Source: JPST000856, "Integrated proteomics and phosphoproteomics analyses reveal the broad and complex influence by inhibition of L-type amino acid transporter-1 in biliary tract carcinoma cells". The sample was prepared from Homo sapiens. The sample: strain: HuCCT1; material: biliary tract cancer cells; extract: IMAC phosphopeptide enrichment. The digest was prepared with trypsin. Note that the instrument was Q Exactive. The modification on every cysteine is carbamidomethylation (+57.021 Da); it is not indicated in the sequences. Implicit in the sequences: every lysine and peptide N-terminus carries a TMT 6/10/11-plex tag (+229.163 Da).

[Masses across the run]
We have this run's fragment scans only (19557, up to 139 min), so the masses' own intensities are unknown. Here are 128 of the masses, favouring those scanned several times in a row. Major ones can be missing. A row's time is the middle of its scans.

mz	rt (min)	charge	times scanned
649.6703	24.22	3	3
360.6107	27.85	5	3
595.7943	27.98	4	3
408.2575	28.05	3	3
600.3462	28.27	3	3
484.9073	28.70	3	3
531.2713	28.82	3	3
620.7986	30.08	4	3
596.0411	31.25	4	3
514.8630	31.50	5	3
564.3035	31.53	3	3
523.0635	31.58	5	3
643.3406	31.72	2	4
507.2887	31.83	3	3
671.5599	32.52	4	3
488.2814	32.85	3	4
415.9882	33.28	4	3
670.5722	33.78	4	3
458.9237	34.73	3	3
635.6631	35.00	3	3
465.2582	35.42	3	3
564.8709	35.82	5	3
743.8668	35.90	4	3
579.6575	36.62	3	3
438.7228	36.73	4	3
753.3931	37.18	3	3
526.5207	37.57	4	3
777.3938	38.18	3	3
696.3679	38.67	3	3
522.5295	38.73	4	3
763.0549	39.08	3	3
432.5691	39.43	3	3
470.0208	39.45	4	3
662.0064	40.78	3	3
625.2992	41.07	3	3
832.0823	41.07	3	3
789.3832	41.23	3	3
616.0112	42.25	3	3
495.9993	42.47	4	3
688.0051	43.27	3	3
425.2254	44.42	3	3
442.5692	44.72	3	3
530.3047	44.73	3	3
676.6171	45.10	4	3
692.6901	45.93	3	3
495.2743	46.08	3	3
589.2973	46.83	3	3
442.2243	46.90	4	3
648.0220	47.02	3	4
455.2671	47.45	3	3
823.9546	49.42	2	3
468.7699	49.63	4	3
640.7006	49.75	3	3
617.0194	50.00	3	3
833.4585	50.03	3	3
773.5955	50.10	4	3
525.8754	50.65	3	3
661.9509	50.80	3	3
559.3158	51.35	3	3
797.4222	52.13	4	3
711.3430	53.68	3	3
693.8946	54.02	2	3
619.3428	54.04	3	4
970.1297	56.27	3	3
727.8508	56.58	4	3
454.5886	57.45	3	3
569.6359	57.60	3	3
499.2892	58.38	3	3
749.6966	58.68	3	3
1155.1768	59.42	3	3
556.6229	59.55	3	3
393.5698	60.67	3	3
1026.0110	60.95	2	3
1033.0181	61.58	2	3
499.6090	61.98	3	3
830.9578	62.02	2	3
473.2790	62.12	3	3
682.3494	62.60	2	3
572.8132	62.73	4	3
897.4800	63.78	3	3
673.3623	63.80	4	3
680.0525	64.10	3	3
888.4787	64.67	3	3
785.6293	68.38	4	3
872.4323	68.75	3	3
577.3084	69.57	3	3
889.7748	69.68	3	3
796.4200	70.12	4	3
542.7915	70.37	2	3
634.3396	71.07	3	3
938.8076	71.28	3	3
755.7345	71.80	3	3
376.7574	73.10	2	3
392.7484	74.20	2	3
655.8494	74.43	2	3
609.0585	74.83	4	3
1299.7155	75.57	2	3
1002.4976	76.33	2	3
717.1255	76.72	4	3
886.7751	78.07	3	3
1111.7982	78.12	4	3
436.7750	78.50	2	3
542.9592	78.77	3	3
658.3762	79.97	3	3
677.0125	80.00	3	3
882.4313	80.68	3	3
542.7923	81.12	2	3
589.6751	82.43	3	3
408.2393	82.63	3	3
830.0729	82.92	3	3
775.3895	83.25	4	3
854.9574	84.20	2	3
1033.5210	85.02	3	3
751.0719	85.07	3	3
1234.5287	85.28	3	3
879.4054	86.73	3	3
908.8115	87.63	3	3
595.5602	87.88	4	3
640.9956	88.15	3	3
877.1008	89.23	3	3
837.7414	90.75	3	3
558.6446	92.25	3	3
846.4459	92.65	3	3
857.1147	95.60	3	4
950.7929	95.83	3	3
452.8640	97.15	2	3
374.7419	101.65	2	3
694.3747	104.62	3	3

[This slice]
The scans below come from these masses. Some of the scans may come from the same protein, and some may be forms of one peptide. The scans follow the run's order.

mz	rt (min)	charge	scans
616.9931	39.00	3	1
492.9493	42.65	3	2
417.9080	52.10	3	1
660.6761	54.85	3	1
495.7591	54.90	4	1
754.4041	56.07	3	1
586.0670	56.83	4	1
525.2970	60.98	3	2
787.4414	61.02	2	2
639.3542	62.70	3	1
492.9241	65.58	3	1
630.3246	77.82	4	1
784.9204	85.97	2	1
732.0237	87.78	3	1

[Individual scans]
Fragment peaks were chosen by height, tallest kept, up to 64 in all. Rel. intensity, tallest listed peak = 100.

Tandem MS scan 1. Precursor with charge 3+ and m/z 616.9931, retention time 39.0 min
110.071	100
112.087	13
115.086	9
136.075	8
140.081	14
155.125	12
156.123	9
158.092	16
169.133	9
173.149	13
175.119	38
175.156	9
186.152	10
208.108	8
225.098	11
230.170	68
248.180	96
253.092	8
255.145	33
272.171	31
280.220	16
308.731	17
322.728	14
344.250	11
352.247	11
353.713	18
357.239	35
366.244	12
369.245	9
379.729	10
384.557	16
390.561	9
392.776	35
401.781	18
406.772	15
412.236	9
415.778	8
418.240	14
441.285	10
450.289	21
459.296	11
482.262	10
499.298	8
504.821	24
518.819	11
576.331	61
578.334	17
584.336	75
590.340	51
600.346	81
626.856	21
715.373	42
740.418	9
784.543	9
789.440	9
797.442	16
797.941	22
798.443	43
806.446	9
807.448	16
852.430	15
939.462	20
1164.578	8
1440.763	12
Matched peaks: [(175.119, "y1 +R"), (272.171, "y2 +P"), (499.298, "y4 +VQ"), (600.346, "y5 +T"), (715.373, "y6 +D"), (852.430, "y7 +H"), (939.462, "y8 +S"), (322.728, "b2^2 +KG"), (158.092, "y1-17"), (255.145, "y2-17"), (1164.578, "y11-98"), (357.239, "b3-98^2"), (406.772, "b4-98^2"), (450.289, "b5-98^2"), (518.819, "b6-98^2"), (576.331, "b7-98^2"), (626.856, "b8-98^2"), (740.418, "b10-98^2"), (584.336, "prec-98^3"), (225.098, "SH internal"), (253.092, "HD internal"), (110.071, "Imm-H"), (112.087, "Imm-R-17"), (230.170, "intact tag")]
Best candidate: KGS(ph)VSHDTVQPR (confidence 95%)

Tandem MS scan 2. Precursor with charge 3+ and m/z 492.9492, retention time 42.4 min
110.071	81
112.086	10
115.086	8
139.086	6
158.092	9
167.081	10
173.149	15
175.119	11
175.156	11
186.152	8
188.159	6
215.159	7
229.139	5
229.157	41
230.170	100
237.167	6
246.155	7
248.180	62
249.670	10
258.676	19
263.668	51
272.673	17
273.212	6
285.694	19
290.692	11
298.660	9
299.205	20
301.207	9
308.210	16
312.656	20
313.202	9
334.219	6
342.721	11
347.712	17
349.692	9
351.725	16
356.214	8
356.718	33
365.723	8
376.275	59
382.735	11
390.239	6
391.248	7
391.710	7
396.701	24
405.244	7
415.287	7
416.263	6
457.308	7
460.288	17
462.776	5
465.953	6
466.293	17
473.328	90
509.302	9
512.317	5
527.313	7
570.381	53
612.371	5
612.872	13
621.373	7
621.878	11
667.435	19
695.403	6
Matched peaks: [(376.275, "y1 +K"), (473.328, "y2 +P"), (237.167, "y2^2"), (570.381, "y3 +P"), (285.694, "y3^2"), (667.435, "y4 +P"), (334.219, "y4^2"), (301.207, "b1 +A"), (457.308, "b2 +R"), (229.157, "b2^2"), (312.656, "b3^2 +S(ph)"), (263.668, "b3-98^2"), (313.202, "b4-98^2"), (356.718, "b5-98^2"), (396.701, "b5-18^2"), (405.244, "b6-98^2"), (273.212, "a1"), (460.288, "prec-98^3"), (112.086, "Imm-R-17"), (230.170, "intact tag")]
Best candidate: ARS(ph)VSPPPK (confidence 60%) / ARSVS(ph)PPPK (confidence 35%)
The fragments leave the site open.

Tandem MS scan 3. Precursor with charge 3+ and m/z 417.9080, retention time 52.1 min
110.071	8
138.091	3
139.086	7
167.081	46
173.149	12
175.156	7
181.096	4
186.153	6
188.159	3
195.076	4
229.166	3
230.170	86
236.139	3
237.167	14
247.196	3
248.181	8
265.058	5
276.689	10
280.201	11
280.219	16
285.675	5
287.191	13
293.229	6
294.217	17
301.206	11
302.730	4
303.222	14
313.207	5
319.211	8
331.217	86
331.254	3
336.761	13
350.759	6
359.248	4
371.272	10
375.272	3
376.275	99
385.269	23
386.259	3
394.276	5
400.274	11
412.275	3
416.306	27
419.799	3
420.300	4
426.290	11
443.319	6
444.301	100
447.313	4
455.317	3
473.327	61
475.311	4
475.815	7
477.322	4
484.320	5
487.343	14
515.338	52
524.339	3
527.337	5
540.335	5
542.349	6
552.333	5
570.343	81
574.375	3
Matched peaks: [(376.275, "y1 +K"), (473.327, "y2 +P"), (237.167, "y2^2"), (331.217, "b1 +T"), (444.301, "b2 +L"), (515.338, "b3 +A"), (359.248, "y1-17"), (455.317, "y2-18"), (542.349, "y3-98"), (426.290, "b2-18"), (303.222, "a1"), (416.306, "a2"), (487.343, "a3"), (265.058, "PS(ph) internal"), (230.170, "intact tag")]
Best candidate: TLAPS(ph)PK (confidence 99%)

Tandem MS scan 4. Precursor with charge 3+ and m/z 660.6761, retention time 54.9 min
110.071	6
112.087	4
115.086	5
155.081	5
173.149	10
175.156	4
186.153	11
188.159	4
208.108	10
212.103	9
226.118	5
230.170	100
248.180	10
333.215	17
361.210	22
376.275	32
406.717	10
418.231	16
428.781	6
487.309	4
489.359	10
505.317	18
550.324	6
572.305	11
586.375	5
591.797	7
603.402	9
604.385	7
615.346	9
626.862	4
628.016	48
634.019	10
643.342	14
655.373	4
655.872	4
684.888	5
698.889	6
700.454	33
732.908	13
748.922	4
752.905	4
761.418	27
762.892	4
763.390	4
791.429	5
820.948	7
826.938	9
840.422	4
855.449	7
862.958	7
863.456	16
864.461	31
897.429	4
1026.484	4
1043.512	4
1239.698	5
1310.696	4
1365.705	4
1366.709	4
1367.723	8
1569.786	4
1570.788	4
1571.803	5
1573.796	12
Matched peaks: [(376.275, "y1 +K"), (489.359, "y2 +L"), (603.402, "y3 +N"), (700.454, "y4 +P"), (428.781, "y5^2 +R"), (550.324, "y8^2 +GGE"), (361.210, "b1 +M"), (418.231, "b2 +G"), (572.305, "b4 +PG"), (643.342, "b5 +A"), (586.375, "y3-17"), (1239.698, "y10-98"), (655.872, "y11-98^2"), (732.908, "y13-98^2"), (761.418, "y14-98^2"), (840.422, "b8-98"), (1026.484, "b10-98"), (591.797, "b11-98^2"), (333.215, "a1"), (615.346, "a5"), (628.016, "prec-98^3"), (155.081, "GP internal"), (212.103, "PN internal"), (226.118, "PGA internal"), (112.087, "Imm-R-17"), (230.170, "intact tag")]
Best candidate: MGPGAAS(ph)GGERPNLK (confidence 99%)

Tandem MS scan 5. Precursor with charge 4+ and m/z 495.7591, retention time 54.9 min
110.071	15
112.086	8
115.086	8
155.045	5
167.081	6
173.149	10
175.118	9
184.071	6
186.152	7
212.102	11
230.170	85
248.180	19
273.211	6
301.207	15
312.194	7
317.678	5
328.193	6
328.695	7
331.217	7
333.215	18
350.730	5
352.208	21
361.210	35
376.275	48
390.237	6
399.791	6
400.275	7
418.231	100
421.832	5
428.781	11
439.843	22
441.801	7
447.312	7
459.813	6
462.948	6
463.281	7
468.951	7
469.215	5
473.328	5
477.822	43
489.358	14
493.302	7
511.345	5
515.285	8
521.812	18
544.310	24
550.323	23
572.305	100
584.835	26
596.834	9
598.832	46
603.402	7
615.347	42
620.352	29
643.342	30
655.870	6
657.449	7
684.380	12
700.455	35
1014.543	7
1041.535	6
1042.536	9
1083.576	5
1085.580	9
Same neutral mass as scan 4, in a different charge state and at about the same time. Shared peaks include that scan's b4, b5, y1, y2, y3, y4, y5^2 and y8^2.
Matched peaks: [(376.275, "y1 +K"), (489.358, "y2 +L"), (603.402, "y3 +N"), (700.455, "y4 +P"), (350.730, "y4^2"), (428.781, "y5^2 +R"), (493.302, "y6^2 +E"), (521.812, "y7^2 +G"), (550.323, "y8^2 +G"), (361.210, "b1 +M"), (418.231, "b2 +G"), (515.285, "b3 +P"), (572.305, "b4 +G"), (643.342, "b5 +A"), (584.835, "y9-98^2"), (620.352, "y10-98^2"), (655.870, "y11-98^2"), (684.380, "y12-98^2"), (333.215, "a1"), (390.237, "a2"), (544.310, "a4"), (615.347, "a5"), (212.102, "PN internal"), (112.086, "Imm-R-17"), (230.170, "intact tag")]
Best candidate: MGPGAAS(ph)GGERPNLK (confidence 99%)

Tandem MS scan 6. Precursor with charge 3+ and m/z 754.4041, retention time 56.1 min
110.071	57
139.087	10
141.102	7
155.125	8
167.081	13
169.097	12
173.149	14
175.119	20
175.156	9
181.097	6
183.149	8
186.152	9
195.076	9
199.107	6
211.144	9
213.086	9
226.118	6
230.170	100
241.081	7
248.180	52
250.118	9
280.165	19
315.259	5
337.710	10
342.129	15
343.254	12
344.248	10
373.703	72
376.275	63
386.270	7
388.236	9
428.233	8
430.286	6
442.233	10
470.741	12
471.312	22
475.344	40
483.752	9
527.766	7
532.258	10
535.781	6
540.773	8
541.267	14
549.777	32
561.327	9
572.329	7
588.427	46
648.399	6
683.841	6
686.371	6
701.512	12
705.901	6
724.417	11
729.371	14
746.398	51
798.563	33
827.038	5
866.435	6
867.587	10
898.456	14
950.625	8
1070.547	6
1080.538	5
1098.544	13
Matched peaks: [(376.275, "y1 +K"), (475.344, "y2 +V"), (588.427, "y3 +L"), (701.512, "y4 +L"), (798.563, "y5 +P"), (386.270, "b1 +R"), (746.398, "b5"), (373.703, "b5^2"), (442.233, "b6^2 +H"), (1098.544, "b8 +TN"), (549.777, "b8^2"), (867.587, "y6-98"), (729.371, "b5-17"), (866.435, "b6-17"), (483.752, "b7-18^2"), (1080.538, "b8-18"), (540.773, "b8-18^2"), (541.267, "b8-17^2"), (1070.547, "a8"), (181.097, "PT-18 internal"), (183.149, "PL-28 internal"), (199.107, "PT internal"), (211.144, "PL internal"), (110.071, "Imm-H"), (230.170, "intact tag")]
Best candidate: RTGSDHTNPTS(ph)PLLVK (confidence 85%) / RTGSDHTNPT(ph)SPLLVK (confidence 10%)
The fragments leave the site open.

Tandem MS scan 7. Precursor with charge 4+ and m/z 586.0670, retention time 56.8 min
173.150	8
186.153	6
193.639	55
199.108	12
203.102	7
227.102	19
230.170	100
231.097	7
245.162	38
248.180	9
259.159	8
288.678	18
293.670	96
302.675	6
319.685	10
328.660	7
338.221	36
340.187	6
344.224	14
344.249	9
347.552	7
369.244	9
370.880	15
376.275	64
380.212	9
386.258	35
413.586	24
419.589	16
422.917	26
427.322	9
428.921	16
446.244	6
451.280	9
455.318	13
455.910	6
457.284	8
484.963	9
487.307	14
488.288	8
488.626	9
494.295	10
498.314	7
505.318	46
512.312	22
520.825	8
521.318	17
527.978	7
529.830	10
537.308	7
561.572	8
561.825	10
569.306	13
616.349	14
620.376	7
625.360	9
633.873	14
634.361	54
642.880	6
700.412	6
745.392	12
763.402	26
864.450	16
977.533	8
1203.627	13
Matched peaks: [(376.275, "y1 +K"), (505.318, "y2 +Q(deam)"), (634.361, "y3 +E"), (763.402, "y4 +E"), (193.639, "b1^2 +R"), (259.159, "b2^2 +M"), (302.675, "b3^2 +S"), (529.830, "b5^2 +PK"), (642.880, "b7^2 +PE"), (428.921, "b7^3"), (487.307, "y2-18"), (488.288, "y2-17"), (616.349, "y3-18"), (745.392, "y4-18"), (293.670, "b3-18^2"), (520.825, "b5-18^2"), (521.318, "b5-17^2"), (633.873, "b7-18^2"), (561.572, "prec-98^4"), (199.108, "PE-28 internal"), (227.102, "PE internal"), (340.187, "PEL internal"), (427.322, "PK-28 internal"), (455.318, "PK internal"), (230.170, "intact tag"), (561.825, "prec-98^4 iso1")]
Best candidate: RMSPKPELT(ph)EEQ(deam)K (confidence 90%)

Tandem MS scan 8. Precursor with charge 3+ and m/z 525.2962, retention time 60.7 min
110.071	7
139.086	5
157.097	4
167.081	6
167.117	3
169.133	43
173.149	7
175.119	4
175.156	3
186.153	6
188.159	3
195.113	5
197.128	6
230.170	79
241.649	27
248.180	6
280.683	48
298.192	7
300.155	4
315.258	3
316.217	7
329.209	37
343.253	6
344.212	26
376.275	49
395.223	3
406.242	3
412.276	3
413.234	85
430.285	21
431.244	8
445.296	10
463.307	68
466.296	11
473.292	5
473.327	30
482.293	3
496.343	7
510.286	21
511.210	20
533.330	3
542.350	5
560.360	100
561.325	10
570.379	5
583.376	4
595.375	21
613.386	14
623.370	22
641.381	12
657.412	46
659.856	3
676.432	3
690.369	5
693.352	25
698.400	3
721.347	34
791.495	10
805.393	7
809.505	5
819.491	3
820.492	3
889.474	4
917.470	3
Matched peaks: [(376.275, "y1 +K"), (463.307, "y2 +S"), (560.360, "y3 +P"), (280.683, "y3^2"), (657.412, "y4 +P"), (329.209, "y4^2"), (344.212, "b1 +N"), (511.210, "b2 +S(ph)"), (721.347, "b4 +PL"), (917.470, "b6 +PV"), (445.296, "y2-18"), (542.350, "y3-18"), (413.234, "b2-98"), (510.286, "b3-98"), (623.370, "b4-98"), (819.491, "b6-98"), (316.217, "a1"), (693.352, "a4"), (889.474, "a6"), (167.117, "PP-28 internal"), (169.133, "PV-28 internal"), (195.113, "PP internal"), (197.128, "PV internal"), (230.170, "intact tag"), (820.492, "b6-98 iso1")]
Best candidate: NS(ph)PLPVPPSK (confidence 99%)

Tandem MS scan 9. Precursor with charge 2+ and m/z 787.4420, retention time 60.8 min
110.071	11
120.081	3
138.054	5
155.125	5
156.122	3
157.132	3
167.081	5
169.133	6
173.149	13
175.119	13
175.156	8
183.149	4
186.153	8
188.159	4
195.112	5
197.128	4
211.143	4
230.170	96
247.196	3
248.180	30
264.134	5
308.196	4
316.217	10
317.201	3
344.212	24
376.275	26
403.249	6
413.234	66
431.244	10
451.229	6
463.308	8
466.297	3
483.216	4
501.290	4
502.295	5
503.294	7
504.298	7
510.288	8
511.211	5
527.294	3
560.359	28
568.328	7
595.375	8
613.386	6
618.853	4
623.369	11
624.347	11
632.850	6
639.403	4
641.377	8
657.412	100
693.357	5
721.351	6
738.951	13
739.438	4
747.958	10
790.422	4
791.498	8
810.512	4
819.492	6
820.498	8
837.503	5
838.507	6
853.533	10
The same neutral mass as scan 8, in a different charge state and at about the same time. Shared peaks include that scan's b1, b2, b4, y1, y2, y3 and y4.
Matched peaks: [(376.275, "y1 +K"), (463.308, "y2 +S"), (560.359, "y3 +P"), (657.412, "y4 +P"), (853.533, "y6 +PV"), (344.212, "b1 +N"), (511.211, "b2 +S(ph)"), (721.351, "b4 +PL"), (639.403, "y4-18"), (413.234, "b2-98"), (510.288, "b3-98"), (623.369, "b4-98"), (819.492, "b6-98"), (316.217, "a1"), (483.216, "a2"), (693.357, "a4"), (169.133, "PV-28 internal"), (183.149, "PL-28 internal"), (195.112, "PP internal"), (197.128, "PV internal"), (211.143, "PL internal"), (308.196, "PLP internal"), (230.170, "intact tag")]
Best candidate: NS(ph)PLPVPPSK (confidence 99%)

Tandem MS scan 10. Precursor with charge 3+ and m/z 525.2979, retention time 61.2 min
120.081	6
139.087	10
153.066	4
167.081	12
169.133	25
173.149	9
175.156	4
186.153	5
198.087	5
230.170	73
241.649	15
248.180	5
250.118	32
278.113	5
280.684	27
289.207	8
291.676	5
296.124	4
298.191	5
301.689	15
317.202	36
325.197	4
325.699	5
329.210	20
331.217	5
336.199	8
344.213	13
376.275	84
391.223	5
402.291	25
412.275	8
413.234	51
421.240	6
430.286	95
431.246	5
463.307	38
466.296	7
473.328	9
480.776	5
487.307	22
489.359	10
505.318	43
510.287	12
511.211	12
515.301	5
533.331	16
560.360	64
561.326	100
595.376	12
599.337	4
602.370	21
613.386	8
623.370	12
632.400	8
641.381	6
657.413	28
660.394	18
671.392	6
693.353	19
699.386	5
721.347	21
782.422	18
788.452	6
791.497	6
Same neutral mass as scan 9, at another charge. Recurring here: that scan's b1, b2, b4, y1, y2, y3 and y4.
Matched peaks: [(376.275, "y1 +K"), (463.307, "y2 +S"), (560.360, "y3 +P"), (280.684, "y3^2"), (657.413, "y4 +P"), (329.210, "y4^2"), (344.213, "b1 +N"), (511.211, "b2 +S(ph)"), (721.347, "b4 +PL"), (413.234, "b2-98"), (510.287, "b3-98"), (623.370, "b4-98"), (693.353, "a4"), (230.170, "intact tag")]
Best candidate: NS(ph)PLPVPPSK (confidence 99%)

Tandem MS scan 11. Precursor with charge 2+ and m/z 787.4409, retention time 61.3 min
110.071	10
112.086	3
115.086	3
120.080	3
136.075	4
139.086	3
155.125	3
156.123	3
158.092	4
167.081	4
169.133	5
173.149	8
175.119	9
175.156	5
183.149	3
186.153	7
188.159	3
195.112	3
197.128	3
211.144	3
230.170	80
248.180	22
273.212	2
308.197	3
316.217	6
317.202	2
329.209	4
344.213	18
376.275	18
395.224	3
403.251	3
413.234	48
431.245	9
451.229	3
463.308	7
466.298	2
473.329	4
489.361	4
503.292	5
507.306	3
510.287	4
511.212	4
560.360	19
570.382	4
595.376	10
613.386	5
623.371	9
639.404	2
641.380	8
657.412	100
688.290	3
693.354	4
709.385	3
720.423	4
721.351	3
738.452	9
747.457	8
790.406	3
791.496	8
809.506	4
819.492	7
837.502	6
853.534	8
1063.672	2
The same neutral mass as scan 8, at another charge. Shared peaks include scan 8's b1, b2, b4, y1, y2, y3 and y4.
Matched peaks: [(376.275, "y1 +K"), (463.308, "y2 +S"), (560.360, "y3 +P"), (657.412, "y4 +P"), (853.534, "y6 +PV"), (1063.672, "y8 +PL"), (344.213, "b1 +N"), (511.212, "b2 +S(ph)"), (721.351, "b4 +PL"), (639.404, "y4-18"), (413.234, "b2-98"), (510.287, "b3-98"), (623.371, "b4-98"), (720.423, "b5-98"), (819.492, "b6-98"), (316.217, "a1"), (693.354, "a4"), (738.452, "prec-98^2"), (169.133, "PV-28 internal"), (183.149, "PL-28 internal"), (195.112, "PP internal"), (197.128, "PV internal"), (211.144, "PL internal"), (308.197, "PLP internal"), (230.170, "intact tag")]
Best candidate: NS(ph)PLPVPPSK (confidence 99%)

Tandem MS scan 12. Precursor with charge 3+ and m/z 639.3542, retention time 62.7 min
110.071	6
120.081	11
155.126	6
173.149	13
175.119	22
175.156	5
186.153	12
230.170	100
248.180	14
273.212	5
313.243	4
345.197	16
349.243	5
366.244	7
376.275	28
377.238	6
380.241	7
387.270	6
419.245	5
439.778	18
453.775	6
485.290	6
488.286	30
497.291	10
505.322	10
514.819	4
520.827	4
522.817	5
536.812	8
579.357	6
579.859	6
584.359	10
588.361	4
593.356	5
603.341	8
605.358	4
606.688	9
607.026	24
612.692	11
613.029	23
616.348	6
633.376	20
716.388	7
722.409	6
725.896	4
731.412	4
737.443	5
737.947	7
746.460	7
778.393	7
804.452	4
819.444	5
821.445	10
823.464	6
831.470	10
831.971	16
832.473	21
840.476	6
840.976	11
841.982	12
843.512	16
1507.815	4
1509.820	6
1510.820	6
Matched peaks: [(376.275, "y1 +K"), (505.322, "y2 +E"), (633.376, "y3 +Q"), (746.460, "y4 +I"), (843.512, "y5 +P"), (345.197, "b1 +D"), (380.241, "b3^2 +GK"), (453.775, "b4^2 +F"), (488.286, "y2-17"), (616.348, "y3-17"), (737.443, "y9-98^2"), (536.812, "b6-98^2"), (593.356, "b7-98^2"), (120.081, "Imm-F"), (230.170, "intact tag"), (737.947, "y9-98^2 iso1")]
Best candidate: DGKFS(ph)PIQEK (confidence 99%)

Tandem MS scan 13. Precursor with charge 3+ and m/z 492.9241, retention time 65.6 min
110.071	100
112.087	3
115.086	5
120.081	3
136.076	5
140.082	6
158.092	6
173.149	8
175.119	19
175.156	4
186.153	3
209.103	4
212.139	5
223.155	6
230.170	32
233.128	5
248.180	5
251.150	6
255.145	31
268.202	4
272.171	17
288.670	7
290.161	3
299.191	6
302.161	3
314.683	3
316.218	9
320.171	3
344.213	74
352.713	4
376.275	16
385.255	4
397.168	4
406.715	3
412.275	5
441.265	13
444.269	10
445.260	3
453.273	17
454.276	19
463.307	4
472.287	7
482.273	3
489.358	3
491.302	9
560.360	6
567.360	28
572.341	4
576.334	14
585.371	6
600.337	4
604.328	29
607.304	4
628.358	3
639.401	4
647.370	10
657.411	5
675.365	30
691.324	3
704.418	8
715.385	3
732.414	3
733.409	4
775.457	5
Matched peaks: [(175.119, "y1 +R"), (272.171, "y2 +P"), (385.255, "y3 +I"), (344.213, "b1 +N"), (441.265, "b2 +P"), (604.328, "b3 +Y"), (675.365, "b4 +A"), (406.715, "b5^2 +H"), (158.092, "y1-17"), (255.145, "y2-17"), (454.276, "y4-98"), (567.360, "y5-98"), (704.418, "y6-98"), (352.713, "y6-98^2"), (775.457, "y7-98"), (316.218, "a1"), (576.334, "a3"), (647.370, "a4"), (209.103, "AH internal"), (223.155, "HI-28 internal"), (251.150, "HI internal"), (110.071, "Imm-H"), (112.087, "Imm-R-17"), (136.076, "Imm-Y"), (230.170, "intact tag")]
Best candidate: NPYAHIS(ph)IPR (confidence 99%)

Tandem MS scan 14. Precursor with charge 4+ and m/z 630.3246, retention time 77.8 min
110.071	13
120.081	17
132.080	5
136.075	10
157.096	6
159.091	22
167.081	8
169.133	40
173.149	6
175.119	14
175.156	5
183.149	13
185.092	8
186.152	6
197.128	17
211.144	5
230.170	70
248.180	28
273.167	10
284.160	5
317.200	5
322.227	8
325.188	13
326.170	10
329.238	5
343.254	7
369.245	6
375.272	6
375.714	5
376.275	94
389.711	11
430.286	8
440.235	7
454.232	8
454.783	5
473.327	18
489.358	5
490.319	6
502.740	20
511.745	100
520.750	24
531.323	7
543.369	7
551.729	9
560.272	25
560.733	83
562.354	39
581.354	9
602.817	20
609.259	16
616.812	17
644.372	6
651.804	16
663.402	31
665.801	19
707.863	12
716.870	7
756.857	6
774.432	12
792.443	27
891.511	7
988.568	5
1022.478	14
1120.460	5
Matched peaks: [(376.275, "y1 +K"), (562.354, "y2 +W"), (663.402, "y3 +T"), (792.443, "y4 +E"), (891.511, "y5 +V"), (988.568, "y6 +P"), (1120.460, "b7"), (560.733, "b7^2"), (609.259, "b8^2 +P"), (665.801, "b9^2 +L"), (273.167, "y2-17^2"), (774.432, "y4-18"), (325.188, "b4-98^2"), (389.711, "b5-98^2"), (454.232, "b6-98^2"), (1022.478, "b7-98"), (511.745, "b7-98^2"), (551.729, "b7-18^2"), (560.272, "b8-98^2"), (616.812, "b9-98^2"), (716.870, "b11-98^2"), (756.857, "b11-18^2"), (157.096, "SP-28 internal"), (167.081, "SP-18 internal"), (169.133, "PV-28 internal"), (183.149, "PL-28 internal"), (185.092, "SP internal"), (197.128, "PV internal"), (211.144, "PL internal"), (284.160, "SPV internal"), (326.170, "DPL internal"), (110.071, "Imm-H"), (159.091, "Imm-W"), (230.170, "intact tag")]
Best candidate: HRGS(ph)EEDPLLSPVETWK (confidence 99%)

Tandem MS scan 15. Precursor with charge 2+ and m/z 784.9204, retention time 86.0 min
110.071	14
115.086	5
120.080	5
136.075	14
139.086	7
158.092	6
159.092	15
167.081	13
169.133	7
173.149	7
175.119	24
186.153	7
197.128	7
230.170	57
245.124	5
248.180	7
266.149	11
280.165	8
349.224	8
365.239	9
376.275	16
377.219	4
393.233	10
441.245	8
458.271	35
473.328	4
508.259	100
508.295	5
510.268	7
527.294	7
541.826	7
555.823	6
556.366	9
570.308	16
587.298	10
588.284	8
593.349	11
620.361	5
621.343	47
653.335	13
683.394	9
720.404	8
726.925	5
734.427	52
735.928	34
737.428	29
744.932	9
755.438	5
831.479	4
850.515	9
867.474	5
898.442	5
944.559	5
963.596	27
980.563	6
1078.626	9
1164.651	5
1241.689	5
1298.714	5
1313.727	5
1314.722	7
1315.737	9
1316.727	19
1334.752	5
Matched peaks: [(175.119, "y1 +R"), (458.271, "y4 +PVS"), (393.233, "b1 +Y"), (508.259, "b2 +D"), (621.343, "b3 +I"), (734.427, "b4 +L"), (831.479, "b5 +P"), (944.559, "b6 +L"), (158.092, "y1-17"), (245.124, "y2-17"), (441.245, "y4-17"), (527.294, "y5-98"), (737.428, "y7-98"), (850.515, "y8-98"), (963.596, "y9-98"), (1078.626, "y10-98"), (365.239, "a1"), (593.349, "a3"), (735.928, "prec-98^2"), (169.133, "PV-28 internal"), (197.128, "PV internal"), (136.075, "Imm-Y"), (230.170, "intact tag")]
Best candidate: YDILPLS(ph)PVSR (confidence 99%)

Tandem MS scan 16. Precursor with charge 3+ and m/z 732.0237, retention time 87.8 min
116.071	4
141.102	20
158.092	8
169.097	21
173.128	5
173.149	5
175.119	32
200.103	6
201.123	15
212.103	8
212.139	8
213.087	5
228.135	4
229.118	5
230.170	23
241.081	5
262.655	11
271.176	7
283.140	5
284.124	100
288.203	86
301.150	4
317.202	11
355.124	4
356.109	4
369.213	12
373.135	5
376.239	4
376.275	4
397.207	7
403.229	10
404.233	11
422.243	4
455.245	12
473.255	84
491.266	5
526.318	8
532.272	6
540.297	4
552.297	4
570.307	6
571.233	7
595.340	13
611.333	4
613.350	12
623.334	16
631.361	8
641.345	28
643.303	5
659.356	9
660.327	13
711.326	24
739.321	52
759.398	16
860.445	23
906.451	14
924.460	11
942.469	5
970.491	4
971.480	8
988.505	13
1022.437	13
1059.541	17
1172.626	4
Matched peaks: [(175.119, "y1 +R"), (288.203, "y2 +L"), (403.229, "y3 +D"), (532.272, "y4 +E"), (660.327, "y5 +Q"), (759.398, "y6 +V"), (860.445, "y7 +T"), (988.505, "y8 +Q"), (1059.541, "y9 +A"), (1172.626, "y10 +I"), (317.202, "b1 +S"), (404.233, "b2 +S"), (571.233, "b3 +S(ph)"), (739.321, "b5 +PA"), (1022.437, "b8 +PAD"), (158.092, "y1-17"), (271.176, "y2-17"), (643.303, "y5-17"), (970.491, "y8-18"), (971.480, "y8-17"), (473.255, "b3-98"), (570.307, "b4-98"), (641.345, "b5-98"), (924.460, "b8-98"), (376.239, "a2"), (711.326, "a5"), (141.102, "PA-28 internal"), (169.097, "PA internal"), (173.128, "TV-28 internal"), (200.103, "AQ internal"), (201.123, "TV internal"), (228.135, "VQ internal"), (229.118, "DI internal"), (283.140, "AQT-18 internal"), (284.124, "PAD internal"), (301.150, "AQT internal"), (355.124, "QED-18 internal"), (373.135, "QED internal"), (397.207, "PADI internal"), (230.170, "intact tag")]
Best candidate: SSS(ph)PAPADIAQTVQEDLR (confidence 98%)

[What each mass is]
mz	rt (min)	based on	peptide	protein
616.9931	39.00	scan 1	KGS(ph)VSHDTVQPR	REPS1
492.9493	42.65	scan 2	ARS(ph)VSPPPK (site uncertain)	SRSF6
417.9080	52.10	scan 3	TLAPS(ph)PK	BUB1
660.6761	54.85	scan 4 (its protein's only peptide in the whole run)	MGPGAAS(ph)GGERPNLK	RAB1B (or a close relative) (rests on one peptide)
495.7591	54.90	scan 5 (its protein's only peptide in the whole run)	MGPGAAS(ph)GGERPNLK	RAB1B (or a close relative) (rests on one peptide)
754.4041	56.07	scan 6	RTGSDHTNPTS(ph)PLLVK (site uncertain)	REPS1
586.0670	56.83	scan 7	RMSPKPELT(ph)EEQ(deam)K	CETN2
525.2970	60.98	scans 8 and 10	NS(ph)PLPVPPSK	SRSF6
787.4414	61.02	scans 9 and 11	NS(ph)PLPVPPSK	SRSF6
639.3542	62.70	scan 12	DGKFS(ph)PIQEK	BUB1
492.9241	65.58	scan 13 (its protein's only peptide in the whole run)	NPYAHIS(ph)IPR	CYSRT1 (rests on one peptide)
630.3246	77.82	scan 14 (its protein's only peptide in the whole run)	HRGS(ph)EEDPLLSPVETWK	ARHGAP5 (rests on one peptide)
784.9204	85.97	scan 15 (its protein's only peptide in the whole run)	YDILPLS(ph)PVSR	CTDNEP1 (rests on one peptide)
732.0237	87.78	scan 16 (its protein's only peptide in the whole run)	SSS(ph)PAPADIAQTVQEDLR	G3BP1 (rests on one peptide)

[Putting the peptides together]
- Scans 1 and 6: 2 peptides of RalBP1-associated Eps domain-containing protein 1 (REPS1, Q96D71). These scans cover residues 141-152 and 472-487 of its 796 residues.
- Scans 2, 8, 9, 10 and 11: 2 peptides of Serine/arginine-rich splicing factor 6 (SRSF6, Q13247). These scans cover residues 302-320 of its 344 residues.
- Scans 3 and 12: 2 peptides of Mitotic checkpoint serine/threonine-protein kinase BUB1 (BUB1, O43683). These scans cover residues 589-595 and 651-660 of its 1085 residues.